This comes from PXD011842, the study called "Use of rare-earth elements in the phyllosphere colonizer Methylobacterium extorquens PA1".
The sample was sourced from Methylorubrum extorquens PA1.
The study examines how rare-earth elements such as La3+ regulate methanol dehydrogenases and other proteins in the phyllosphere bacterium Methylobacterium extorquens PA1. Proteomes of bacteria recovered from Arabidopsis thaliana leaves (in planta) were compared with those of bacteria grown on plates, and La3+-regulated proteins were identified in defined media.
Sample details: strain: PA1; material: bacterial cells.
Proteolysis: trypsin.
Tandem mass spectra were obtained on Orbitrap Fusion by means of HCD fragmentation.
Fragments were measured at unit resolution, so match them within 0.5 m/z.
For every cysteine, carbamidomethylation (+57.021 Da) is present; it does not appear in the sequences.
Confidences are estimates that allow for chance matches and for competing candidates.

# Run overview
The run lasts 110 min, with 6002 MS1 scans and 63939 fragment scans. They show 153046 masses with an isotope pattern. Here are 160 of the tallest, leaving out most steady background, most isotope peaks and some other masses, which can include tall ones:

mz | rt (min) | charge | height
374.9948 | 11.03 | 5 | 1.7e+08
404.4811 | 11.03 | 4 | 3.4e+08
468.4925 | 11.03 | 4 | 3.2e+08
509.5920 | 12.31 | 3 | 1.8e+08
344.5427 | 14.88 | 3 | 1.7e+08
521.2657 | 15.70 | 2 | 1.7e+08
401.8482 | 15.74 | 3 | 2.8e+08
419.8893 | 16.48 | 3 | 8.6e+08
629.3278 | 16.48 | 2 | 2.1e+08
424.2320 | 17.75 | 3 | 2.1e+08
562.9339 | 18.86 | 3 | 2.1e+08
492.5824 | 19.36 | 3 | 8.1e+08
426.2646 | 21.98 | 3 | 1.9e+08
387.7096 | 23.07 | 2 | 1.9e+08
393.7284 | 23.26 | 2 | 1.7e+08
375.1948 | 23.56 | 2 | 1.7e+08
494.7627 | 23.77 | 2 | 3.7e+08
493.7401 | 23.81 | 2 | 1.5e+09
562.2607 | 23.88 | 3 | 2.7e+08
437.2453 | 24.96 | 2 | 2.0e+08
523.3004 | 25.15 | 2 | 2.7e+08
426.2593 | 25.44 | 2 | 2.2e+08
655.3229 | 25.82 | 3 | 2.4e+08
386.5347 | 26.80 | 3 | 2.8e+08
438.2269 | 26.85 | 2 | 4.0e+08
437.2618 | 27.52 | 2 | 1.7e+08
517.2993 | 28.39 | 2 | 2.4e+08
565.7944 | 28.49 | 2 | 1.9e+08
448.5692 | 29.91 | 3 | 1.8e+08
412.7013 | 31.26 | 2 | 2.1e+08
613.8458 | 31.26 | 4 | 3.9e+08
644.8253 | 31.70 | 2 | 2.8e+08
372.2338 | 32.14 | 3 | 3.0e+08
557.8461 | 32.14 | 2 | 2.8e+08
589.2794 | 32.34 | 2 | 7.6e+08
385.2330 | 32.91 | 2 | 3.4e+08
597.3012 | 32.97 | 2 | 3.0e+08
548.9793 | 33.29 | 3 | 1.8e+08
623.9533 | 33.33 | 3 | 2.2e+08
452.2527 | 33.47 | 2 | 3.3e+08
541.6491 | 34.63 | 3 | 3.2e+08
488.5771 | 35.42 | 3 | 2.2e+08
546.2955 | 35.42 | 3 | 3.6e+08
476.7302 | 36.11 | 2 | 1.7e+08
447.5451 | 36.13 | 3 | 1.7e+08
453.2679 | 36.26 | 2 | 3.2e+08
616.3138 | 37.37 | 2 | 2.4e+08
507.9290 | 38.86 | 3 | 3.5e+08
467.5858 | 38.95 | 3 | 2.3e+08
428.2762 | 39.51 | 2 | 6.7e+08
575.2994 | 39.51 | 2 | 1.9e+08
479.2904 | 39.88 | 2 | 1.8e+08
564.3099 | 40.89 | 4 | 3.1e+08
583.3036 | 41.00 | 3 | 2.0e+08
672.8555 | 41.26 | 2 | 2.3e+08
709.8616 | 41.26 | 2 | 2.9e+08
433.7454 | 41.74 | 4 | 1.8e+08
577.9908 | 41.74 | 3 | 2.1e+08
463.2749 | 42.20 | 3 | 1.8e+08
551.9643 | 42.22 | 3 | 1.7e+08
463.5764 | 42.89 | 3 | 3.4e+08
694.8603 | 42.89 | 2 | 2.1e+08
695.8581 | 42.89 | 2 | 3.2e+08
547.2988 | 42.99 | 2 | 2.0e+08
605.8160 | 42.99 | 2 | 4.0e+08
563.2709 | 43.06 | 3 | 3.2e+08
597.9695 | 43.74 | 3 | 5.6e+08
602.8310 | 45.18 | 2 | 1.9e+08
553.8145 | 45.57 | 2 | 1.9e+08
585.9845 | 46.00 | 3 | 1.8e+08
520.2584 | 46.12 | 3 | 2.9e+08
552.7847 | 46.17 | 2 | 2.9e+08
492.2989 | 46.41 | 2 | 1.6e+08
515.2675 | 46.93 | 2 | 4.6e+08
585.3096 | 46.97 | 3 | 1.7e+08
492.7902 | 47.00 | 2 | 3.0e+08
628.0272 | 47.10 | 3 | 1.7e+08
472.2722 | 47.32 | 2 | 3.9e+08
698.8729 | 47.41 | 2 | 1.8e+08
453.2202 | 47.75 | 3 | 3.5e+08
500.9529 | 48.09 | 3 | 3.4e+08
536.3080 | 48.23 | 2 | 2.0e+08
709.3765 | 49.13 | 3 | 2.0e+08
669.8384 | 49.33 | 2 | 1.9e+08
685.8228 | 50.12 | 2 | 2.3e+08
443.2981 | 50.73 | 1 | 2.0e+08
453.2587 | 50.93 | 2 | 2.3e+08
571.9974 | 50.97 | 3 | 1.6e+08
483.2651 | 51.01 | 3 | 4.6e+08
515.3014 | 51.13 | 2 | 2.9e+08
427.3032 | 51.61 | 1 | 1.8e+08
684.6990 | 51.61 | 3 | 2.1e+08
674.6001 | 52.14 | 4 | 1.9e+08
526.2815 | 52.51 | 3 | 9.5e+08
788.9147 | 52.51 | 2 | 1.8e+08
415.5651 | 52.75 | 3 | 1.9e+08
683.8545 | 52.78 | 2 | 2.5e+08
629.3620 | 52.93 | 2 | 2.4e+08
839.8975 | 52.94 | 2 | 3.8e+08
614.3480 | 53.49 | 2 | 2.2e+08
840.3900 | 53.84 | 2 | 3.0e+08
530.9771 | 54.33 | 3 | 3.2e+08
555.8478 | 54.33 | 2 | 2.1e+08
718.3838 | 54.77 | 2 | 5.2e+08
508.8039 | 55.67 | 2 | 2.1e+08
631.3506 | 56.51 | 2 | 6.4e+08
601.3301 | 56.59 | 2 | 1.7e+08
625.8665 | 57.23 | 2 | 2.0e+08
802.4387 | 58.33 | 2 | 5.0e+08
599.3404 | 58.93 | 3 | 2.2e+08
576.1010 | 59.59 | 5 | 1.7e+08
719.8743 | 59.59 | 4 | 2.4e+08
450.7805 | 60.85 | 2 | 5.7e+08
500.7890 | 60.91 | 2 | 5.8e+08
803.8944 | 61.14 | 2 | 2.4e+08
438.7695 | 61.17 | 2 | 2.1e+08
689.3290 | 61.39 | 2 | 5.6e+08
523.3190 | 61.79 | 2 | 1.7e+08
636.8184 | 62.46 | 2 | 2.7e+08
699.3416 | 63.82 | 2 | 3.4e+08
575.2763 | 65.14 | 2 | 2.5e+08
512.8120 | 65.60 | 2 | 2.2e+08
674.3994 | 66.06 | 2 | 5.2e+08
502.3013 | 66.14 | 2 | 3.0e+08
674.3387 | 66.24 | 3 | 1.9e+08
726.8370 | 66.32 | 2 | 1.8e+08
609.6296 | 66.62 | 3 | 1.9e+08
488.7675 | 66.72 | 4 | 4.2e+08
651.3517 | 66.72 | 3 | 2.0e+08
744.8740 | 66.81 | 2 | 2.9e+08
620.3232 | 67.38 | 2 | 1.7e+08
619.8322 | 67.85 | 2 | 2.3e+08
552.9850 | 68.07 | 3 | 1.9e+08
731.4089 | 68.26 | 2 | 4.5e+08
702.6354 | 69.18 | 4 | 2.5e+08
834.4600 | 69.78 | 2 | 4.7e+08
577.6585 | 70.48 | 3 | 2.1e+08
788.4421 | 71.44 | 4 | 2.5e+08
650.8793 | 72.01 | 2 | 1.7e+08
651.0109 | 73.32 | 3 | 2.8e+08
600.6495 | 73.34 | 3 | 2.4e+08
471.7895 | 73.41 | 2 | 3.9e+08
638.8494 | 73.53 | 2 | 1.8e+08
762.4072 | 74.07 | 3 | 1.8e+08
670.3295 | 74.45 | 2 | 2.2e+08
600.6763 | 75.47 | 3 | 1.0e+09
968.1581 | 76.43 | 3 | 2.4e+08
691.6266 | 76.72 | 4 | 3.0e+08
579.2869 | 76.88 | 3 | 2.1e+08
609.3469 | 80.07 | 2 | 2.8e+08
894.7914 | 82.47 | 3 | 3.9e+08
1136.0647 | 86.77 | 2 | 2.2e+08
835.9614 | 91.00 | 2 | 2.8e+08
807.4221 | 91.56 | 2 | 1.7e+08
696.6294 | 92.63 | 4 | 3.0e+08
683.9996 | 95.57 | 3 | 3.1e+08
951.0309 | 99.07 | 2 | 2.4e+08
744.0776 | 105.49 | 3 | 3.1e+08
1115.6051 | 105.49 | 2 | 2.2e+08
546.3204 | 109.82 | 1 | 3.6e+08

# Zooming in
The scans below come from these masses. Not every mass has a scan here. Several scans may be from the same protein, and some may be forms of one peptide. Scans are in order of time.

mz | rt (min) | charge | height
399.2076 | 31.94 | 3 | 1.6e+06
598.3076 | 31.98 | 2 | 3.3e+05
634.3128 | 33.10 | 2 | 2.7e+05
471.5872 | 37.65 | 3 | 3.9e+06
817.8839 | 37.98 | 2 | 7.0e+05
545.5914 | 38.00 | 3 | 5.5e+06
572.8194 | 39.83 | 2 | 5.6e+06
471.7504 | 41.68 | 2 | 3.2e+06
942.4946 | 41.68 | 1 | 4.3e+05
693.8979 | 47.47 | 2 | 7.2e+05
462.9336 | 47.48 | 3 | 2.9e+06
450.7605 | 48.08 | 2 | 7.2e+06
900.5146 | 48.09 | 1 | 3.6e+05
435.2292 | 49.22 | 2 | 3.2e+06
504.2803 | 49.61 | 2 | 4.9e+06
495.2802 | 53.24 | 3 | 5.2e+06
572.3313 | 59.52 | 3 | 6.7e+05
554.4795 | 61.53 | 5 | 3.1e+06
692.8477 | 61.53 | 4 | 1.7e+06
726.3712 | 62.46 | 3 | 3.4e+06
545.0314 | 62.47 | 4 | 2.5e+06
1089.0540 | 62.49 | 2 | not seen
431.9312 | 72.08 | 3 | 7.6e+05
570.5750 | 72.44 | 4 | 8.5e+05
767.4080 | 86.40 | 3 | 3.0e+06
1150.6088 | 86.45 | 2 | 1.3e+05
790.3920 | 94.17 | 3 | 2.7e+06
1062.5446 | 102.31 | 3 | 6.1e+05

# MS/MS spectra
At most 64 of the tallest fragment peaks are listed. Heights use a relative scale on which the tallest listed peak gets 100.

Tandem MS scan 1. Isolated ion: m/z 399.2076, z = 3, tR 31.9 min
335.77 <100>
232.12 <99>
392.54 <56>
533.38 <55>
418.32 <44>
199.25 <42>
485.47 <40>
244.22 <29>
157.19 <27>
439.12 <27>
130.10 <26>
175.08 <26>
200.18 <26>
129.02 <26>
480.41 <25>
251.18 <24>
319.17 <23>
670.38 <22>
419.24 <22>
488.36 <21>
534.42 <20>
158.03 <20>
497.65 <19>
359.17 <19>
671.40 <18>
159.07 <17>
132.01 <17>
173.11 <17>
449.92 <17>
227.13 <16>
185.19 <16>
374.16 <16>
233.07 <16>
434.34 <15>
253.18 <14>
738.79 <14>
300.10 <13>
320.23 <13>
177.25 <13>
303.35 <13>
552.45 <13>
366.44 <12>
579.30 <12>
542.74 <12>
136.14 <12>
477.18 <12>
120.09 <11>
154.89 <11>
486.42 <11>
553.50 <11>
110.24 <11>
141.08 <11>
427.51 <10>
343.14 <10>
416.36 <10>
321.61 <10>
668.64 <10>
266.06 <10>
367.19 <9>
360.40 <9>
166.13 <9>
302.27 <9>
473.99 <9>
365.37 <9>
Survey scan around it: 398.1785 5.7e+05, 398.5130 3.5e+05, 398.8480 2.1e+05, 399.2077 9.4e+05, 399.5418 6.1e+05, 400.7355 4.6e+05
Putative IDs:
  IIADLHDADGR, probability 0.99
Protein: Peptidase (TK0001_5385, A0A2N9AXB6, Methylorubrum extorquens)
Ion assignments:
110.24,imm(H)
157.19,y1-H2O
175.08,y1
199.25,a2
227.13,b2
232.12,y2
335.77,y6 2+
392.54,y7 2+
418.32,y4
449.92,y8 2+
485.47,y9 2+
533.38,y5
534.42,y5 iso1
670.38,y6

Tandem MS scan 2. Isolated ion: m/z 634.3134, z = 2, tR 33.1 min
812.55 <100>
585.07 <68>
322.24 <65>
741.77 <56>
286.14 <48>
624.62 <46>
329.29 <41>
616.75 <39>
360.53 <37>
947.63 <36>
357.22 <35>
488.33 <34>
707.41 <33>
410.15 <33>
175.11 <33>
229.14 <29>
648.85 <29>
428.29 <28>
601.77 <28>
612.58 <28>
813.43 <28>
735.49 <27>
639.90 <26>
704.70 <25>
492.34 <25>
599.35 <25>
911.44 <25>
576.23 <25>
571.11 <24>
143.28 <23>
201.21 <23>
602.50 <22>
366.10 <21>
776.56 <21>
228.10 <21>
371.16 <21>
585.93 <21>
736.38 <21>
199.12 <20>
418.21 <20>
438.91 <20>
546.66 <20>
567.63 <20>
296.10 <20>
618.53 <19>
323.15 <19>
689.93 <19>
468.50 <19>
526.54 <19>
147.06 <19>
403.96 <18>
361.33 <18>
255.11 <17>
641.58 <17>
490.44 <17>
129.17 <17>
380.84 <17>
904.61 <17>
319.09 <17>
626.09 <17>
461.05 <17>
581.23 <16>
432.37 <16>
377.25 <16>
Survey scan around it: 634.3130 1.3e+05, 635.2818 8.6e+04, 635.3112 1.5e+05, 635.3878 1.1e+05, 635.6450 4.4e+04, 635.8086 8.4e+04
Putative IDs:
  VADAVAGHWADR, probability 0.70
  something unlisted, probability 0.30
Protein: 4-hydroxybenzoate octaprenyltransferase (ubiA, A0AAX3WJ85, Methylorubrum extorquens), if the peptide is right
Ion assignments:
143.28,a2
175.11,y1
286.14,b3
357.22,b4
428.29,a5
585.07,y11 2+
812.55,y7
813.43,y7 iso1
911.44,y8

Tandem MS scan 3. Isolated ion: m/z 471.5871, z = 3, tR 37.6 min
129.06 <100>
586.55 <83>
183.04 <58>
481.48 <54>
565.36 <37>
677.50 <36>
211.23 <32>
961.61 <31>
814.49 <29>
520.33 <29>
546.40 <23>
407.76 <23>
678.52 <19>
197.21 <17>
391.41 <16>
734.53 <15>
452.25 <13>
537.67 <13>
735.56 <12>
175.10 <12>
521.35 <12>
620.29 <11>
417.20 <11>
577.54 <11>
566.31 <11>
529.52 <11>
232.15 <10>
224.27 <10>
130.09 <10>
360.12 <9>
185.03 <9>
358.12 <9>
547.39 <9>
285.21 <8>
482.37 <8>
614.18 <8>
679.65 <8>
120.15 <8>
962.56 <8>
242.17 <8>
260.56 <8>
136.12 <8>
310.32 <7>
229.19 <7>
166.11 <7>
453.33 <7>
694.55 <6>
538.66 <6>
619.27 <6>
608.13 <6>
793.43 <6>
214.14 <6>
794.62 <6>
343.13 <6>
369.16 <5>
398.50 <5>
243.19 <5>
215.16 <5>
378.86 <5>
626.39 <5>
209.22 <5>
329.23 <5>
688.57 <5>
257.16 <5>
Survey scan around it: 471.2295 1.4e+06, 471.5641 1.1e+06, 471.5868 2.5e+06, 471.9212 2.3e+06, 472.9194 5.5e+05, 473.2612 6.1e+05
Putative IDs:
  KIPIFHMEAGNR, probability 0.98
Protein: UDP-N-acetylglucosamine 2-epimerase (TK0001_1609, A0A2N9ALI2, Methylorubrum extorquens)
Ion assignments:
120.15,imm(F)
175.10,y1
209.22,y4 2+
224.27,b2-H2O
242.17,b2
329.23,y3-NH3
360.12,b6-H2O 2+
369.16,b6 2+
391.41,y10 3+
407.76,y7 2+
417.20,y4
452.25,b4
481.48,y8 2+
546.40,y5
547.39,y5 iso1
577.54,y10-H2O 2+
586.55,y10 2+
620.29,b11 2+
677.50,y6
678.52,y6 iso1
814.49,y7
961.61,y8
962.56,y8 iso1

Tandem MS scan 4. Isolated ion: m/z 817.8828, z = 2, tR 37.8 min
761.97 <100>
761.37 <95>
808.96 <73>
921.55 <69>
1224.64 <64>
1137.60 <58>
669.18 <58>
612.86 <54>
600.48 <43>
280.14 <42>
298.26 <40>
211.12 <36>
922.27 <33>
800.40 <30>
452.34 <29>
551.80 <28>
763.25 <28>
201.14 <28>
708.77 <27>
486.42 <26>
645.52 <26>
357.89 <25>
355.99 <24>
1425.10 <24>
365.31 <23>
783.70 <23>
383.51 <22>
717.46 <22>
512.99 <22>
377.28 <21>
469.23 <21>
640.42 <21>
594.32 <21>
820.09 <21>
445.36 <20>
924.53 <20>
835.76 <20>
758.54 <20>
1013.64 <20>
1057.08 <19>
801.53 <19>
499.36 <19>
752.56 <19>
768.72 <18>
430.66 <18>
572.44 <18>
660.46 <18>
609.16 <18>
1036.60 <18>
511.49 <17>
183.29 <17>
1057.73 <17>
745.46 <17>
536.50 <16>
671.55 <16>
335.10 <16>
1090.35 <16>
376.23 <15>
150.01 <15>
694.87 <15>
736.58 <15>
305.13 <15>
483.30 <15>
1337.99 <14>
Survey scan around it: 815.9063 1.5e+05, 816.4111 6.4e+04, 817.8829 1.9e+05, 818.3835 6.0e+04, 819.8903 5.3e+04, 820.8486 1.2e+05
Putative IDs:
  IPSISTDSAYAGHCR, probability 0.99
Protein: Peptidase (TK0001_5385, A0A2N9AXB6, Methylorubrum extorquens)
Ion assignments:
183.29,a2
211.12,b2
280.14,b3-H2O
298.26,b3
335.10,y2
383.51,a4
600.48,y5
612.86,y11 2+
669.18,y12 2+
745.46,y6-H2O
761.37,y14 2+
763.25,y6
808.96,parent-H2O 2+
921.55,y8
1036.60,y9
1137.60,y10
1224.64,y11

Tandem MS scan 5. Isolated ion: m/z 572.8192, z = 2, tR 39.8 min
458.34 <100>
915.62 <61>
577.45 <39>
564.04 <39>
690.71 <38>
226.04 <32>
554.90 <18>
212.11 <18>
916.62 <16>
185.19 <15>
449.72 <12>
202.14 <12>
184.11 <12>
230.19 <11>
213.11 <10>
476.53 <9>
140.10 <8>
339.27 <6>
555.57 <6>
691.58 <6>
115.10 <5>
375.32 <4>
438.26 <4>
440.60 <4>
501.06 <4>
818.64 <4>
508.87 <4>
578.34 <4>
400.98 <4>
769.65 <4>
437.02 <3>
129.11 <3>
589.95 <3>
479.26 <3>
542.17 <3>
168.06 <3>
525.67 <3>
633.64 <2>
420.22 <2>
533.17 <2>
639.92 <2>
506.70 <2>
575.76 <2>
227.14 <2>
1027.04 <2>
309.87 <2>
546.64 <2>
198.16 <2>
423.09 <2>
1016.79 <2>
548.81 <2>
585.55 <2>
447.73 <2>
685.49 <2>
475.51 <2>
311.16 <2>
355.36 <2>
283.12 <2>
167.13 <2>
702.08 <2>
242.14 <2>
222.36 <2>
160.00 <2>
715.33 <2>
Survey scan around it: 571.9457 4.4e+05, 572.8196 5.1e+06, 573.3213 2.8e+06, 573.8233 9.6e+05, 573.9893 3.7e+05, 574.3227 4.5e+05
Putative IDs:
  QTPQITTSLR, probability 0.99
Protein: Peptidase (TK0001_5385, A0A2N9AXB6, Methylorubrum extorquens)
Ion assignments:
202.14,a2
212.11,b2-H2O
230.19,b2
375.32,y3
438.26,b4-NH3
458.34,y8 2+ or y4-H2O
476.53,y4
508.87,y9 2+
564.04,parent-H2O 2+
577.45,y5
578.34,y5 iso1
690.71,y6
691.58,y6 iso1
818.64,y7
915.62,y8
916.62,y8 iso1
1016.79,y9

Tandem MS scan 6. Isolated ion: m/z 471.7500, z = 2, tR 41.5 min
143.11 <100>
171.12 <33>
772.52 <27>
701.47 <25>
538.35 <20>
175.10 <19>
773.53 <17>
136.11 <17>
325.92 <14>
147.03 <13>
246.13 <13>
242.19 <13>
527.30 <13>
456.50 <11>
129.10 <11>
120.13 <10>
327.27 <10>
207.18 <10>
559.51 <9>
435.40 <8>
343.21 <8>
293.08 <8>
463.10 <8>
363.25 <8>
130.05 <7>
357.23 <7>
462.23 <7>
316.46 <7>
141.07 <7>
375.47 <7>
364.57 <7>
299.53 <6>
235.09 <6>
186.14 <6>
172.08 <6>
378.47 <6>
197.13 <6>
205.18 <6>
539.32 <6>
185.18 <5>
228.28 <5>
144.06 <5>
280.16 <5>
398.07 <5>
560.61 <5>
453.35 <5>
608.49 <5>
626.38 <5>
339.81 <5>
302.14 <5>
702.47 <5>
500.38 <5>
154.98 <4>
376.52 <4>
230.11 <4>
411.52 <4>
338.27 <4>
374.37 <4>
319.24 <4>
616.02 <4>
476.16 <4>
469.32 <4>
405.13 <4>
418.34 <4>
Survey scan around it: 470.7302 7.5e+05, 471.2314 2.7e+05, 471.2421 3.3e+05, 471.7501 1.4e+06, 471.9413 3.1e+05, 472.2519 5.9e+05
Putative IDs:
  GLAYYEVK, probability 0.99
Protein: Peptidase (TK0001_5385, A0A2N9AXB6, Methylorubrum extorquens)
Ion assignments:
129.10,y1-H2O
136.11,imm(Y)
143.11,a2
147.03,y1
171.12,b2
228.28,y2-H2O
242.19,b3
246.13,y2
357.23,y3-H2O
405.13,b4
463.10,parent-H2O 2+
538.35,y4
539.32,y4 iso1
701.47,y5
702.47,y5 iso1
772.52,y6
773.53,y6 iso1

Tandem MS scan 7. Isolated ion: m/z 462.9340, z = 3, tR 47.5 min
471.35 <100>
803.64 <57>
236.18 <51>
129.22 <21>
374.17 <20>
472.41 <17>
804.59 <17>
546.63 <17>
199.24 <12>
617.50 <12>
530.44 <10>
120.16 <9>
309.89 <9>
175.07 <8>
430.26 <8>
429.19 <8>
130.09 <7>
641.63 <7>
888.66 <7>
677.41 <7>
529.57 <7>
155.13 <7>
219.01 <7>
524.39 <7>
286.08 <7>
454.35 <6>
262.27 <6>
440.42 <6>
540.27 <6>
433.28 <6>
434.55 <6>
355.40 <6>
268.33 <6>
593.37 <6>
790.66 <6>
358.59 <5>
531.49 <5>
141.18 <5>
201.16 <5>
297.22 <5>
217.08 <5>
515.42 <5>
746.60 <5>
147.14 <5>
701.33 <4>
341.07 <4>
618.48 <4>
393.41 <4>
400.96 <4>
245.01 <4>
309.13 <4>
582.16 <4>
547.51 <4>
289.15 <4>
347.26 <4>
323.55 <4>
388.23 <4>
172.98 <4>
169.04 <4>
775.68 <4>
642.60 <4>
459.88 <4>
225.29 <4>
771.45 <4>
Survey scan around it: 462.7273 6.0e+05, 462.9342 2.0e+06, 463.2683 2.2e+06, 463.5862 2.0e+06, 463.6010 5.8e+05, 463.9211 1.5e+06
Putative IDs:
  RYLLAEGLPAQR, probability 0.99
Protein: UDP-N-acetylglucosamine 2-epimerase (TK0001_1609, A0A2N9ALI2, Methylorubrum extorquens)
Ion assignments:
129.22,a1
175.07,y1
236.18,y4 2+
374.17,y3 or b6 2+
433.28,b3
471.35,y4
472.41,y4 iso1
546.63,b4
547.51,b4 iso1
617.50,b5
618.48,b5 iso1
746.60,b6
803.64,b7
804.59,b7 iso1

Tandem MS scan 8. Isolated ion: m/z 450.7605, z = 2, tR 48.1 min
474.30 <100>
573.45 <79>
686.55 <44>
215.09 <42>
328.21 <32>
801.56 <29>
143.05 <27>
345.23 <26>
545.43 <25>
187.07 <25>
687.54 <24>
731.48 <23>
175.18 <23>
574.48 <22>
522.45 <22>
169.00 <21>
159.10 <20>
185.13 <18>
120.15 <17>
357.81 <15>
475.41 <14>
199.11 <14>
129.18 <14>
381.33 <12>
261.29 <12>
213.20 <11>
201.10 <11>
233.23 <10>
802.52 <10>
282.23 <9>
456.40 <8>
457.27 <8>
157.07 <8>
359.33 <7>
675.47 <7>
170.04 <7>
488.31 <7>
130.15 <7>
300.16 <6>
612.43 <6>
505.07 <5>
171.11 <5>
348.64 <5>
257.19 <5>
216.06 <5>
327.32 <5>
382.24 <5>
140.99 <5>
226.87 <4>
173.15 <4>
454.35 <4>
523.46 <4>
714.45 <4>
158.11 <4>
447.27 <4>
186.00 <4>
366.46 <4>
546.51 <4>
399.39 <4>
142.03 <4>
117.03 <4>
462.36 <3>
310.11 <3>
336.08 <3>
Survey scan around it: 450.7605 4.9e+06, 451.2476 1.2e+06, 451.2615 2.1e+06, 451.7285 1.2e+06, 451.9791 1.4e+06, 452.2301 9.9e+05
Putative IDs:
  VDLVEAVR, probability 0.99
Protein: UDP-N-acetylglucosamine 2-epimerase (TK0001_1609, A0A2N9ALI2, Methylorubrum extorquens)
Ion assignments:
157.07,y1-H2O
175.18,y1
187.07,a2
215.09,b2
257.19,y2-NH3
300.16,a3
327.32,y3-H2O
328.21,b3
345.23,y3
474.30,y4
475.41,y4 iso1
573.45,y5
574.48,y5 iso1
686.55,y6
687.54,y6 iso1
801.56,y7
802.52,y7 iso1

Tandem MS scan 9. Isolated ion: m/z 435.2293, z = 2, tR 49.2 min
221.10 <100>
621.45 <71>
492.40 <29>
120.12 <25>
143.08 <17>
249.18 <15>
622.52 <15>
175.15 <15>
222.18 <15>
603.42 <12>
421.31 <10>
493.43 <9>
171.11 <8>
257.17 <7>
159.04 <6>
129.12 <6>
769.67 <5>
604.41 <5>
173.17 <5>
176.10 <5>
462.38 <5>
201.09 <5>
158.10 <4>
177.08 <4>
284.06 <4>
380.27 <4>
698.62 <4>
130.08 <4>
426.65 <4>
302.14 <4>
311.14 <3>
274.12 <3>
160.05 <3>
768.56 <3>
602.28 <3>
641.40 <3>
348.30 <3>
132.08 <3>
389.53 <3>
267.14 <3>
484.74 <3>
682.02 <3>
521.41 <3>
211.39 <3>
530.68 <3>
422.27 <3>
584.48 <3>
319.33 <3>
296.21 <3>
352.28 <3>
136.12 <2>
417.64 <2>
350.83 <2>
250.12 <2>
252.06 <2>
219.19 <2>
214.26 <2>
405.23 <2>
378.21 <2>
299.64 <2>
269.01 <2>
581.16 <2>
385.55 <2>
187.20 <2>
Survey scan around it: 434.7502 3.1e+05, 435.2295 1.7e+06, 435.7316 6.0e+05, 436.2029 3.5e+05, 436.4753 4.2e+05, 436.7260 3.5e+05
Putative IDs:
  TFEAFVR, probability 0.99
Protein: Peptidase (TK0001_5385, A0A2N9AXB6, Methylorubrum extorquens)
Ion assignments:
120.12,imm(F)
158.10,y1-NH3
175.15,y1
221.10,a2
249.18,b2
257.17,y2-NH3
378.21,b3
421.31,y3
422.27,y3 iso1
492.40,y4
493.43,y4 iso1
603.42,y5-H2O
621.45,y5
622.52,y5 iso1

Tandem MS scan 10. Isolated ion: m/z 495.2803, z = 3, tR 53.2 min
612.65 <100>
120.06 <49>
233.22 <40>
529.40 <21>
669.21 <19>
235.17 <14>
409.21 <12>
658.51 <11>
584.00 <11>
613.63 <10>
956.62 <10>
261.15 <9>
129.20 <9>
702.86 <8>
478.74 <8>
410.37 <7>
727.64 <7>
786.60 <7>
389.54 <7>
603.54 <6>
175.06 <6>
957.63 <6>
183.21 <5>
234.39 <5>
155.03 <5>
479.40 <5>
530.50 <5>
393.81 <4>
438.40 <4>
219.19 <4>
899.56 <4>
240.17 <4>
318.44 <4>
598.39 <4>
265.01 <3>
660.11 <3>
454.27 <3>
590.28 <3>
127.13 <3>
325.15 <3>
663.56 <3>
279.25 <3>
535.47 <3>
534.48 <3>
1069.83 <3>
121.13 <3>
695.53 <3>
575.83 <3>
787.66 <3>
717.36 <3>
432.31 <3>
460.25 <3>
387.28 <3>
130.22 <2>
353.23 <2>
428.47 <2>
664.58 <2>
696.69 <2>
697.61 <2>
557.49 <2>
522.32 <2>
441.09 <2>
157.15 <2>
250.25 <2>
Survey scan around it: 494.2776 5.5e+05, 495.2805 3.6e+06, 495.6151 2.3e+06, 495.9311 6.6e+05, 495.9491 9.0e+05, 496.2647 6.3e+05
Putative IDs:
  FLGPIGLKEPAGER, probability 0.99
Protein: Peptidase (TK0001_5385, A0A2N9AXB6, Methylorubrum extorquens)
Ion assignments:
120.06,imm(F)
233.22,a2
261.15,b2
318.44,b3
393.81,y7 2+
432.31,y4
478.74,b9 2+ or y9 2+
529.40,y5
530.50,y5 iso1
535.47,y10 2+
584.00,y11 2+
612.65,y12 2+
658.51,y6
669.21,y13 2+
786.60,y7
787.66,y7 iso1
899.56,y8
956.62,y9
957.63,y9 iso1
1069.83,y10

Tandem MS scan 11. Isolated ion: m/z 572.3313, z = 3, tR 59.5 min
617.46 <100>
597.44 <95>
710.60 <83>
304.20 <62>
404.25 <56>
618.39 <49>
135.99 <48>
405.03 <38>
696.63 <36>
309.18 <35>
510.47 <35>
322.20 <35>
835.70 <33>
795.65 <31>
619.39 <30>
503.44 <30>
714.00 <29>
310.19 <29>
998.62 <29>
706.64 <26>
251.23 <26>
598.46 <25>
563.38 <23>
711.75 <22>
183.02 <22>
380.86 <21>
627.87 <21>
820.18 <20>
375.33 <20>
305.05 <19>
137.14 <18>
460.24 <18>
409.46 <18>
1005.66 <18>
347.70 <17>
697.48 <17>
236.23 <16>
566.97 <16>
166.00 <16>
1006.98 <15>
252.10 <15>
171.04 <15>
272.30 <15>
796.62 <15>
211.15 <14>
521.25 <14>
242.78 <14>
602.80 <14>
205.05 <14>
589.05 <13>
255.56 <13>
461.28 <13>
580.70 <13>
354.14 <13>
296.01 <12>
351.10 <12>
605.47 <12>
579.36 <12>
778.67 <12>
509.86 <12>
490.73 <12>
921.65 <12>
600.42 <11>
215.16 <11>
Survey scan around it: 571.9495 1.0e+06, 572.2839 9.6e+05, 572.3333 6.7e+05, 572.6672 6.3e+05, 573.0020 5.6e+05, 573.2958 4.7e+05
Putative IDs:
  LHAAFGLPIVVSTHPR, probability 0.99
Protein: UDP-N-acetylglucosamine 2-epimerase (TK0001_1609, A0A2N9ALI2, Methylorubrum extorquens)
Ion assignments:
251.23,b2
272.30,y2
322.20,b3
375.33,b4-H2O
404.25,b8 2+
409.46,y3
503.44,y9 2+
510.47,y4 or b10 2+
597.44,y5 or b6
696.63,y6
710.60,b7
711.75,b7 iso1
795.65,y7
796.62,y7 iso1
1005.66,y9

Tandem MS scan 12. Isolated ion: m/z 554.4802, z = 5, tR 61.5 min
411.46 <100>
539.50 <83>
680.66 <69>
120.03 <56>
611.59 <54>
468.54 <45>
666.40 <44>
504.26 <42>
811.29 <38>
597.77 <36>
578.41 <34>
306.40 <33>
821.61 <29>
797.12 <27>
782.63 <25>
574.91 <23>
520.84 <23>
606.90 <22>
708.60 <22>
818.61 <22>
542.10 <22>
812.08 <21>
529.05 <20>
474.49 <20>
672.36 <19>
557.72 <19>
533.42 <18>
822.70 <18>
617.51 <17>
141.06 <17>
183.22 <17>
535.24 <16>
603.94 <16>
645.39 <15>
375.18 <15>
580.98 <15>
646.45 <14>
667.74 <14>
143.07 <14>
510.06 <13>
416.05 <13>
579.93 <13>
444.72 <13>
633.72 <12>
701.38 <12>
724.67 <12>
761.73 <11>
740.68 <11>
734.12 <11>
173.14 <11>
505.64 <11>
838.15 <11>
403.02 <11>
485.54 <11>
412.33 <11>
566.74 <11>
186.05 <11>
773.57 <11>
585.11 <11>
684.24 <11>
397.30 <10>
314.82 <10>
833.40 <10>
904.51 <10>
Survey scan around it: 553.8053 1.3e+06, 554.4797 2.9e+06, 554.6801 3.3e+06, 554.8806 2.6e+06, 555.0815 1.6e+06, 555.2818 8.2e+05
Putative IDs:
  VTCADRDLHSGFFGGAAANPIHVLSR, probability 0.99
Protein: Peptidase (TK0001_5385, A0A2N9AXB6, Methylorubrum extorquens)
Ion assignments:
120.03,imm(F)
183.22,b2-H2O
306.40,y5 2+
411.46,y7 2+
468.54,y8 2+
474.49,y4
504.26,y9 2+
539.50,y10 2+
578.41,b10 2+
606.90,b11 2+
611.59,y5
680.66,b12 2+
724.67,y6
782.63,b14 2+
811.29,b15 2+
818.61,b7
821.61,y7
822.70,y7 iso1

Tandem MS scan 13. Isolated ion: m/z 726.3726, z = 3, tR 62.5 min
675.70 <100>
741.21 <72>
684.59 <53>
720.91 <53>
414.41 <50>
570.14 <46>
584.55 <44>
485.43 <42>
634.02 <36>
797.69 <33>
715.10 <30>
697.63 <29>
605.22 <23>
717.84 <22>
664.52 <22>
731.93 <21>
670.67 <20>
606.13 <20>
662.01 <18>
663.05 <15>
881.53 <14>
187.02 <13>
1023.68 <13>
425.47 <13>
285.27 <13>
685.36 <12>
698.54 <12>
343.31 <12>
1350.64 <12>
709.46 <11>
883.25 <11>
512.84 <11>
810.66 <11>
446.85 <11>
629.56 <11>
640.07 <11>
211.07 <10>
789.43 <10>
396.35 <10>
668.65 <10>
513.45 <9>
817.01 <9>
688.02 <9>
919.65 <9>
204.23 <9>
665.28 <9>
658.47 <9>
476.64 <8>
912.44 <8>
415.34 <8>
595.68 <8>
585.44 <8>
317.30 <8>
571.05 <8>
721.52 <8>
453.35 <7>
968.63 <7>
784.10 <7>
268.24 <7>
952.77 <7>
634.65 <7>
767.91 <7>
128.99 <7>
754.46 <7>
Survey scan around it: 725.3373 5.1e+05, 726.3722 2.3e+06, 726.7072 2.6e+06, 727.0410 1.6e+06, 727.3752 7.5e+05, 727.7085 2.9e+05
Putative IDs:
  DAHERPEGMDAGTLIVAPLGK, probability 0.99
Protein: UDP-N-acetylglucosamine 2-epimerase (TK0001_1609, A0A2N9ALI2, Methylorubrum extorquens)
Ion assignments:
204.23,y2
317.30,y3
396.35,y4-H2O
414.41,y4
415.34,y4 iso1
446.85,b8 2+
453.35,b4
485.43,y5
570.14,b10 2+
584.55,y6
585.44,y6 iso1
605.22,b11 2+
634.02,b12 2+
634.65,y13-H2O 2+
664.52,y19 3+
675.70,b13-H2O 2+
684.59,b13 2+
697.63,y7
698.54,y7 iso1
731.93,b14-H2O 2+
741.21,b14 2+
797.69,b15 2+
810.66,y8
968.63,y10
1350.64,b13-NH3

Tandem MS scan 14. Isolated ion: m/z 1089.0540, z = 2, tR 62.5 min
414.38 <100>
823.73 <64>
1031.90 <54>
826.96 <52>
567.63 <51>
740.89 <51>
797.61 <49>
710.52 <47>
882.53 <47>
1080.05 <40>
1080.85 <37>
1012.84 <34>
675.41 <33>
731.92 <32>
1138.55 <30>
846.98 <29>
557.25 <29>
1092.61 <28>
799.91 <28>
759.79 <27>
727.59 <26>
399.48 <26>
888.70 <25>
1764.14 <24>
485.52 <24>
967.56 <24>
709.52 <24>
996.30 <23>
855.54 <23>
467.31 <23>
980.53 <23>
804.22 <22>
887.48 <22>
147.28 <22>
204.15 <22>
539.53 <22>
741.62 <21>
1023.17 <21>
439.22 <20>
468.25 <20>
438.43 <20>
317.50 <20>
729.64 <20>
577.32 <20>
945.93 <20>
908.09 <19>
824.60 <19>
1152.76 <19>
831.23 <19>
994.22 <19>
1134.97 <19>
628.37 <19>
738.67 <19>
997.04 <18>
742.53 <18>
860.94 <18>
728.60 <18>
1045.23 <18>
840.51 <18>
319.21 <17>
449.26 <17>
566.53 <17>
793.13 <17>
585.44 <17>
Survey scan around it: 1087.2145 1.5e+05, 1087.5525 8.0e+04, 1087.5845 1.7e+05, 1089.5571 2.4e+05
Same neutral mass as scan 13, in a different charge state and at about the same time. Recurring here: that scan's b14 2+, b15 2+, y2, y3, y4 and y5.
Putative IDs:
  DAHERPEGMDAGTLIVAPLGK, probability 0.99
Protein: UDP-N-acetylglucosamine 2-epimerase (TK0001_1609, A0A2N9ALI2, Methylorubrum extorquens)
Ion assignments:
147.28,y1
204.15,y2
317.50,y3
414.38,y4
467.31,y5-H2O
485.52,y5
566.53,y6-H2O
727.59,y15-H2O 2+
740.89,b14 2+
797.61,b15 2+
846.98,b16 2+
882.53,b17 2+
996.30,y19 2+
1031.90,y20 2+
1080.05,parent-H2O 2+
1138.55,b10
1764.14,b17

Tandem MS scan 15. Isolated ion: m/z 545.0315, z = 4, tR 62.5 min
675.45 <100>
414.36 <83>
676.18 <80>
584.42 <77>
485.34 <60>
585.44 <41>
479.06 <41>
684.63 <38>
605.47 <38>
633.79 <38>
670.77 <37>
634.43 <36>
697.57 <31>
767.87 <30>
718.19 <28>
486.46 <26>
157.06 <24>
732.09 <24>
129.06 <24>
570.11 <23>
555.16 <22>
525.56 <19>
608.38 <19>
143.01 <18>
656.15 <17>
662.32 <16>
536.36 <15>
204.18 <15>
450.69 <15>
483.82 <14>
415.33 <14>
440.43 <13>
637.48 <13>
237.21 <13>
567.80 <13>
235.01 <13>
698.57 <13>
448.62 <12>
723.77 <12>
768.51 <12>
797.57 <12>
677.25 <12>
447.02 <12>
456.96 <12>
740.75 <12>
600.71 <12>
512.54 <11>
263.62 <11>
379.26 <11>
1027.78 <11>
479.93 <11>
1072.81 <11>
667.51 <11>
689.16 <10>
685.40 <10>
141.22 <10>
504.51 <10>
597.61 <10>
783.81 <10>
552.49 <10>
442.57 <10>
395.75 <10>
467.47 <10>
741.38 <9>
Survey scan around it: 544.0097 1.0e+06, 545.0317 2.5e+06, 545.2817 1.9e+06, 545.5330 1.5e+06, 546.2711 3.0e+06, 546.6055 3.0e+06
Same neutral mass as scan 13, in a different charge state and at about the same time. Shared peaks include that scan's b13 2+, b14 2+, b15 2+, y2, y4, y5, y6 and y7.
Putative IDs:
  DAHERPEGMDAGTLIVAPLGK, probability 0.99
Protein: UDP-N-acetylglucosamine 2-epimerase (TK0001_1609, A0A2N9ALI2, Methylorubrum extorquens)
Ion assignments:
129.06,y1-H2O
204.18,y2
414.36,y4
415.33,y4 iso1
447.02,b8 2+
485.34,y5
486.46,y5 iso1
512.54,b9 2+
584.42,y6
605.47,b11 2+
633.79,b12 2+
675.45,b13-H2O 2+
684.63,b13 2+
697.57,y7
698.57,y7 iso1
732.09,b14-H2O 2+
740.75,b14 2+
797.57,b15 2+

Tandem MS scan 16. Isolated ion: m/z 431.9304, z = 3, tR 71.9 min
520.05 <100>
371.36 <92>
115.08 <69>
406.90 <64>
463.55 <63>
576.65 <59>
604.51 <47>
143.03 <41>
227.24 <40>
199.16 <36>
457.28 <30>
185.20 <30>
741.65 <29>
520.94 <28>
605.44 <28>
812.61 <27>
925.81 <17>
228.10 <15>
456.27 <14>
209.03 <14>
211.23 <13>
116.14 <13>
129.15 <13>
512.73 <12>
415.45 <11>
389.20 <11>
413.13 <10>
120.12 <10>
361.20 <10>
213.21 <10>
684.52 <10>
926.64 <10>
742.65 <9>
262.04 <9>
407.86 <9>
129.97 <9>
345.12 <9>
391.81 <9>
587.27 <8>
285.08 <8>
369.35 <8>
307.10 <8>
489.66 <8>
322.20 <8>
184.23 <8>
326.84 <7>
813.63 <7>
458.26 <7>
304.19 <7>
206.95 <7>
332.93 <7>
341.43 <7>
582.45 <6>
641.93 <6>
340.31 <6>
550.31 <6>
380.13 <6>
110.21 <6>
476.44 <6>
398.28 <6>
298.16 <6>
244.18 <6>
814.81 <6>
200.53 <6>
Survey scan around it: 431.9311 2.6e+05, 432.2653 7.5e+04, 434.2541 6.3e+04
Putative IDs: not identified

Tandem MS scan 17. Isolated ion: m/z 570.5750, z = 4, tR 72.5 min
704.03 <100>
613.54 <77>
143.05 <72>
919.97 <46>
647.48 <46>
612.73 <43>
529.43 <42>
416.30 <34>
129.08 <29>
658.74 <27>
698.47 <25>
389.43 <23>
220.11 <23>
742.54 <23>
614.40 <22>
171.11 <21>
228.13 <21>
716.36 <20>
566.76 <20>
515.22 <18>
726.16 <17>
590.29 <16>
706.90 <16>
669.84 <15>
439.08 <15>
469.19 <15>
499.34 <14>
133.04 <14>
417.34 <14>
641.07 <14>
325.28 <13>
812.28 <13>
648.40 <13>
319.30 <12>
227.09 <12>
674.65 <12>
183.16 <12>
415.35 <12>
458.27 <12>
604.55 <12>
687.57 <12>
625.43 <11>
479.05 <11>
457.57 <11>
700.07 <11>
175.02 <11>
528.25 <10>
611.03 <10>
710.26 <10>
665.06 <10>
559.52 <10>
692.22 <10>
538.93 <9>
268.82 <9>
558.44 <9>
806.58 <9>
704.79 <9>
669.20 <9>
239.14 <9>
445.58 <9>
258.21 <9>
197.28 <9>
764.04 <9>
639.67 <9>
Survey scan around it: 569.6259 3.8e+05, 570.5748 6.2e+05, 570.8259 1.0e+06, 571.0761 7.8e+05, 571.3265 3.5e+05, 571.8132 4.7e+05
Compared with scan 10, this peptide measures about 795.45 Da heavier. The peaks in common include that scan's y5, y12 2+ and y13 2+.
Putative IDs:
  GLGLTPEKFLGPIGLKEPAGER, probability 0.99
Protein: Peptidase (TK0001_5385, A0A2N9AXB6, Methylorubrum extorquens)
Ion assignments:
143.05,a2
171.11,b2
175.02,y1
228.13,b3
479.05,y9 2+
529.43,y5
612.73,y12 2+
613.54,y17 3+
647.48,y18 3+
669.20,y13 2+
704.03,y20 3+
742.54,y14 2+
806.58,y15 2+
919.97,y17 2+

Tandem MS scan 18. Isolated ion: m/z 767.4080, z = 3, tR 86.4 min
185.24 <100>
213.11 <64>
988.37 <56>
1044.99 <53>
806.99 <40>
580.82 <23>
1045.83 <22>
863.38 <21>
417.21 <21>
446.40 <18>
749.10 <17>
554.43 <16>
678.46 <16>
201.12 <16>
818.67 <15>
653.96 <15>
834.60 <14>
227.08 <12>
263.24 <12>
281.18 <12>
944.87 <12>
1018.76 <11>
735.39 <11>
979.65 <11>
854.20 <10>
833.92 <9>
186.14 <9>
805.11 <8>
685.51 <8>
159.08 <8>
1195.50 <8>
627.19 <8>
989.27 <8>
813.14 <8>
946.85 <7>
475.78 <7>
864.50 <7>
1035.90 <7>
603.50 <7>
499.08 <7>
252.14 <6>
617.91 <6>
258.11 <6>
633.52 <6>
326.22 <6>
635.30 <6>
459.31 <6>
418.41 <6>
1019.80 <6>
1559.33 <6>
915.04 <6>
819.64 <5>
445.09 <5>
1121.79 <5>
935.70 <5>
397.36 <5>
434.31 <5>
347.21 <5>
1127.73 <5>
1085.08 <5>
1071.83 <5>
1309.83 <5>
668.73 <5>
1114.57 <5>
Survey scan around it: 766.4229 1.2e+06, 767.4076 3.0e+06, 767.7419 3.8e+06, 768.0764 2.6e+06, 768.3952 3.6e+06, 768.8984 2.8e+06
Putative IDs:
  IVLSYIDQVNHTVWSKPGPF, probability 0.99
Protein: UDP-N-acetylglucosamine 2-epimerase (TK0001_1609, A0A2N9ALI2, Methylorubrum extorquens)
Ion assignments:
159.08,imm(W)
185.24,a2
213.11,b2
263.24,y2
326.22,b3
417.21,y4
459.31,y8 2+
635.30,y11 2+
749.10,y13 2+
818.67,y7
819.64,y7 iso1
854.20,y15-H2O 2+
863.38,y15 2+
935.70,y16-H2O 2+
944.87,y16 2+
988.37,y17 2+
1018.76,y9
1044.99,y18 2+
1127.73,b10-H2O

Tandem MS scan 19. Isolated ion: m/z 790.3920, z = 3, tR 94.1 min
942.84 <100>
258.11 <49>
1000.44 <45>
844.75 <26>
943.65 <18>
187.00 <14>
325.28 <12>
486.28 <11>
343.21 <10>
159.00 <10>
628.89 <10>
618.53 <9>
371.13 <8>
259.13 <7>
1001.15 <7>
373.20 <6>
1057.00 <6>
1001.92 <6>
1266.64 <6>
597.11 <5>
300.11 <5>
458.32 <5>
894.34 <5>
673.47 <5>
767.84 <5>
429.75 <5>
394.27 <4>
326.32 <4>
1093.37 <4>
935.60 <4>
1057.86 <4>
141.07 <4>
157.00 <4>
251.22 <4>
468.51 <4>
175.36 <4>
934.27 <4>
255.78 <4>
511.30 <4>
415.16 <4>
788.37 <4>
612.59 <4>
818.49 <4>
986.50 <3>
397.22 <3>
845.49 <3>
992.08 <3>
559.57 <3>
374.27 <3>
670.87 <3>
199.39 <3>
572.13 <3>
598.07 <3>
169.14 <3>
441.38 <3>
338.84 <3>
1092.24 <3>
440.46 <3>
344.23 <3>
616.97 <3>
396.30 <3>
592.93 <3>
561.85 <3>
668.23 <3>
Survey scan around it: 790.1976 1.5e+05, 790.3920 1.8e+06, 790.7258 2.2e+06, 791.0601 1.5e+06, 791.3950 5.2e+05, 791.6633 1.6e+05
Putative IDs:
  ADALDPVLNDIDRDLDNSLER, probability 0.99
Protein: Peptidase (TK0001_5385, A0A2N9AXB6, Methylorubrum extorquens)
Ion assignments:
159.00,a2
169.14,b2-H2O
187.00,b2
258.11,b3
343.21,a4
371.13,b4
486.28,b5 or y4-H2O
616.97,y10 2+
618.53,y5 or b12-NH3 2+
628.89,y16 3+
673.47,y11 2+
844.75,y14 2+
942.84,y16 2+
1000.44,y17 2+
1092.24,y19 2+

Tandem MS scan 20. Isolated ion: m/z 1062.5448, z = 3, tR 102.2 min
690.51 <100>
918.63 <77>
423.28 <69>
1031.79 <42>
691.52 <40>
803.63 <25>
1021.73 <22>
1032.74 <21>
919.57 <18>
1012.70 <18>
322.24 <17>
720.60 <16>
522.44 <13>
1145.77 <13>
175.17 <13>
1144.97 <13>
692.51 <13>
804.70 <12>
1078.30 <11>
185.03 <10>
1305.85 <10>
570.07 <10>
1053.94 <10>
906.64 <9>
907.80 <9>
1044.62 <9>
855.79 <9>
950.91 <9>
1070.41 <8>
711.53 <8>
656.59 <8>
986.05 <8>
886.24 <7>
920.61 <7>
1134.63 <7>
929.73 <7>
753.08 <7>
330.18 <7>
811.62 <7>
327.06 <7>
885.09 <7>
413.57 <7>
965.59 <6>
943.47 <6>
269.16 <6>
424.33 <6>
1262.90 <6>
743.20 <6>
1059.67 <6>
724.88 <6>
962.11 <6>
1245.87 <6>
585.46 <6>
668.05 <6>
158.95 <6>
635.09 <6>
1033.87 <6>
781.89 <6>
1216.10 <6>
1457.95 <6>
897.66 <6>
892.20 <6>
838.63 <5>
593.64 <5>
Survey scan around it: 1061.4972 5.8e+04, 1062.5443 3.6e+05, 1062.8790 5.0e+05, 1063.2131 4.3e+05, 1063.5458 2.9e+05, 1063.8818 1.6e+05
Putative IDs:
  LQTSAHCVLSDSGTIAEEAALLDLPAVTFR, probability 0.99
Protein: UDP-N-acetylglucosamine 2-epimerase (TK0001_1609, A0A2N9ALI2, Methylorubrum extorquens)
Ion assignments:
175.17,y1
322.24,y2
423.28,y3
424.33,y3 iso1
522.44,y4
593.64,y5
690.51,y6
691.52,y6 iso1
803.63,y7
804.70,y7 iso1
886.24,b17 2+
897.66,b8
906.64,y17-H2O 2+
918.63,y8
919.57,y8 iso1
950.91,b18 2+
986.05,b19 2+
1012.70,b20-H2O 2+
1021.73,b20 2+
1031.79,y9
1032.74,y9 iso1
1078.30,b21 2+
1134.63,b22 2+
1144.97,y10 or y22 2+
1457.95,b14

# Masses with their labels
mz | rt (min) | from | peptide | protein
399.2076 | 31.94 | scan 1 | IIADLHDADGR | Peptidase (A0A2N9AXB6)
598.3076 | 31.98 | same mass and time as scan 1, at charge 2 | IIADLHDADGR | Peptidase (A0A2N9AXB6)
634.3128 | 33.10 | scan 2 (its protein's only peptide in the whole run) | VADAVAGHWADR (uncertain) | ubiA, if the peptide is right (rests on one peptide)
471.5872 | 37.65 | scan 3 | KIPIFHMEAGNR | UDP-N-acetylglucosamine 2-epimerase (A0A2N9ALI2)
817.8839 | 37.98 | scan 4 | IPSISTDSAYAGHCR | Peptidase (A0A2N9AXB6)
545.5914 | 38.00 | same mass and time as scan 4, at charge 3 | IPSISTDSAYAGHCR | Peptidase (A0A2N9AXB6)
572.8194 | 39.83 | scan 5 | QTPQITTSLR | Peptidase (A0A2N9AXB6)
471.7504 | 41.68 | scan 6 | GLAYYEVK | Peptidase (A0A2N9AXB6)
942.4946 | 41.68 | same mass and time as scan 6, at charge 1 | GLAYYEVK | Peptidase (A0A2N9AXB6)
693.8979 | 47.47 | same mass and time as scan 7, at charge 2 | RYLLAEGLPAQR | UDP-N-acetylglucosamine 2-epimerase (A0A2N9ALI2)
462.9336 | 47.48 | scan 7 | RYLLAEGLPAQR | UDP-N-acetylglucosamine 2-epimerase (A0A2N9ALI2)
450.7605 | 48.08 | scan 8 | VDLVEAVR | UDP-N-acetylglucosamine 2-epimerase (A0A2N9ALI2)
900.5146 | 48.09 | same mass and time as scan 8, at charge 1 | VDLVEAVR | UDP-N-acetylglucosamine 2-epimerase (A0A2N9ALI2)
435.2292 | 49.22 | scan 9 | TFEAFVR | Peptidase (A0A2N9AXB6)
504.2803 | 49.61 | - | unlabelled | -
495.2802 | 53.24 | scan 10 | FLGPIGLKEPAGER | Peptidase (A0A2N9AXB6)
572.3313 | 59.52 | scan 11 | LHAAFGLPIVVSTHPR | UDP-N-acetylglucosamine 2-epimerase (A0A2N9ALI2)
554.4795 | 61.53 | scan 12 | VTCADRDLHSGFFGGAAANPIHVLSR | Peptidase (A0A2N9AXB6)
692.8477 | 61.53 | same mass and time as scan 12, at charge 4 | VTCADRDLHSGFFGGAAANPIHVLSR | Peptidase (A0A2N9AXB6)
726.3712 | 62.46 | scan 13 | DAHERPEGMDAGTLIVAPLGK | UDP-N-acetylglucosamine 2-epimerase (A0A2N9ALI2)
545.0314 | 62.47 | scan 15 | DAHERPEGMDAGTLIVAPLGK | UDP-N-acetylglucosamine 2-epimerase (A0A2N9ALI2)
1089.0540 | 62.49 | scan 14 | DAHERPEGMDAGTLIVAPLGK | UDP-N-acetylglucosamine 2-epimerase (A0A2N9ALI2)
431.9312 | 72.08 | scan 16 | unlabelled | -
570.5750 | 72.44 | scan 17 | GLGLTPEKFLGPIGLKEPAGER | Peptidase (A0A2N9AXB6)
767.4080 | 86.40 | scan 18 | IVLSYIDQVNHTVWSKPGPF | UDP-N-acetylglucosamine 2-epimerase (A0A2N9ALI2)
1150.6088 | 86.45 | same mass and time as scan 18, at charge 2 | IVLSYIDQVNHTVWSKPGPF | UDP-N-acetylglucosamine 2-epimerase (A0A2N9ALI2)
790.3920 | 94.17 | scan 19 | ADALDPVLNDIDRDLDNSLER | Peptidase (A0A2N9AXB6)
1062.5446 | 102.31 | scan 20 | LQTSAHCVLSDSGTIAEEAALLDLPAVTFR | UDP-N-acetylglucosamine 2-epimerase (A0A2N9ALI2)

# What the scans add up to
- Scans 1, 4, 5, 6, 9, 10, 12, 17 and 19: 9 peptides of Peptidase (TK0001_5385, A0A2N9AXB6, Methylorubrum extorquens). These scans cover residues 2-22, 29-43, 193-247, 270-291 and 347-353 of its 461 residues.
- Scans 3, 7, 8, 11, 13, 14, 15, 18 and 20: 7 peptides of UDP-N-acetylglucosamine 2-epimerase (TK0001_1609, A0A2N9ALI2, Methylorubrum extorquens). These scans cover residues 109-120, 151-162, 224-239, 270-328 and 359-378 of its 378 residues.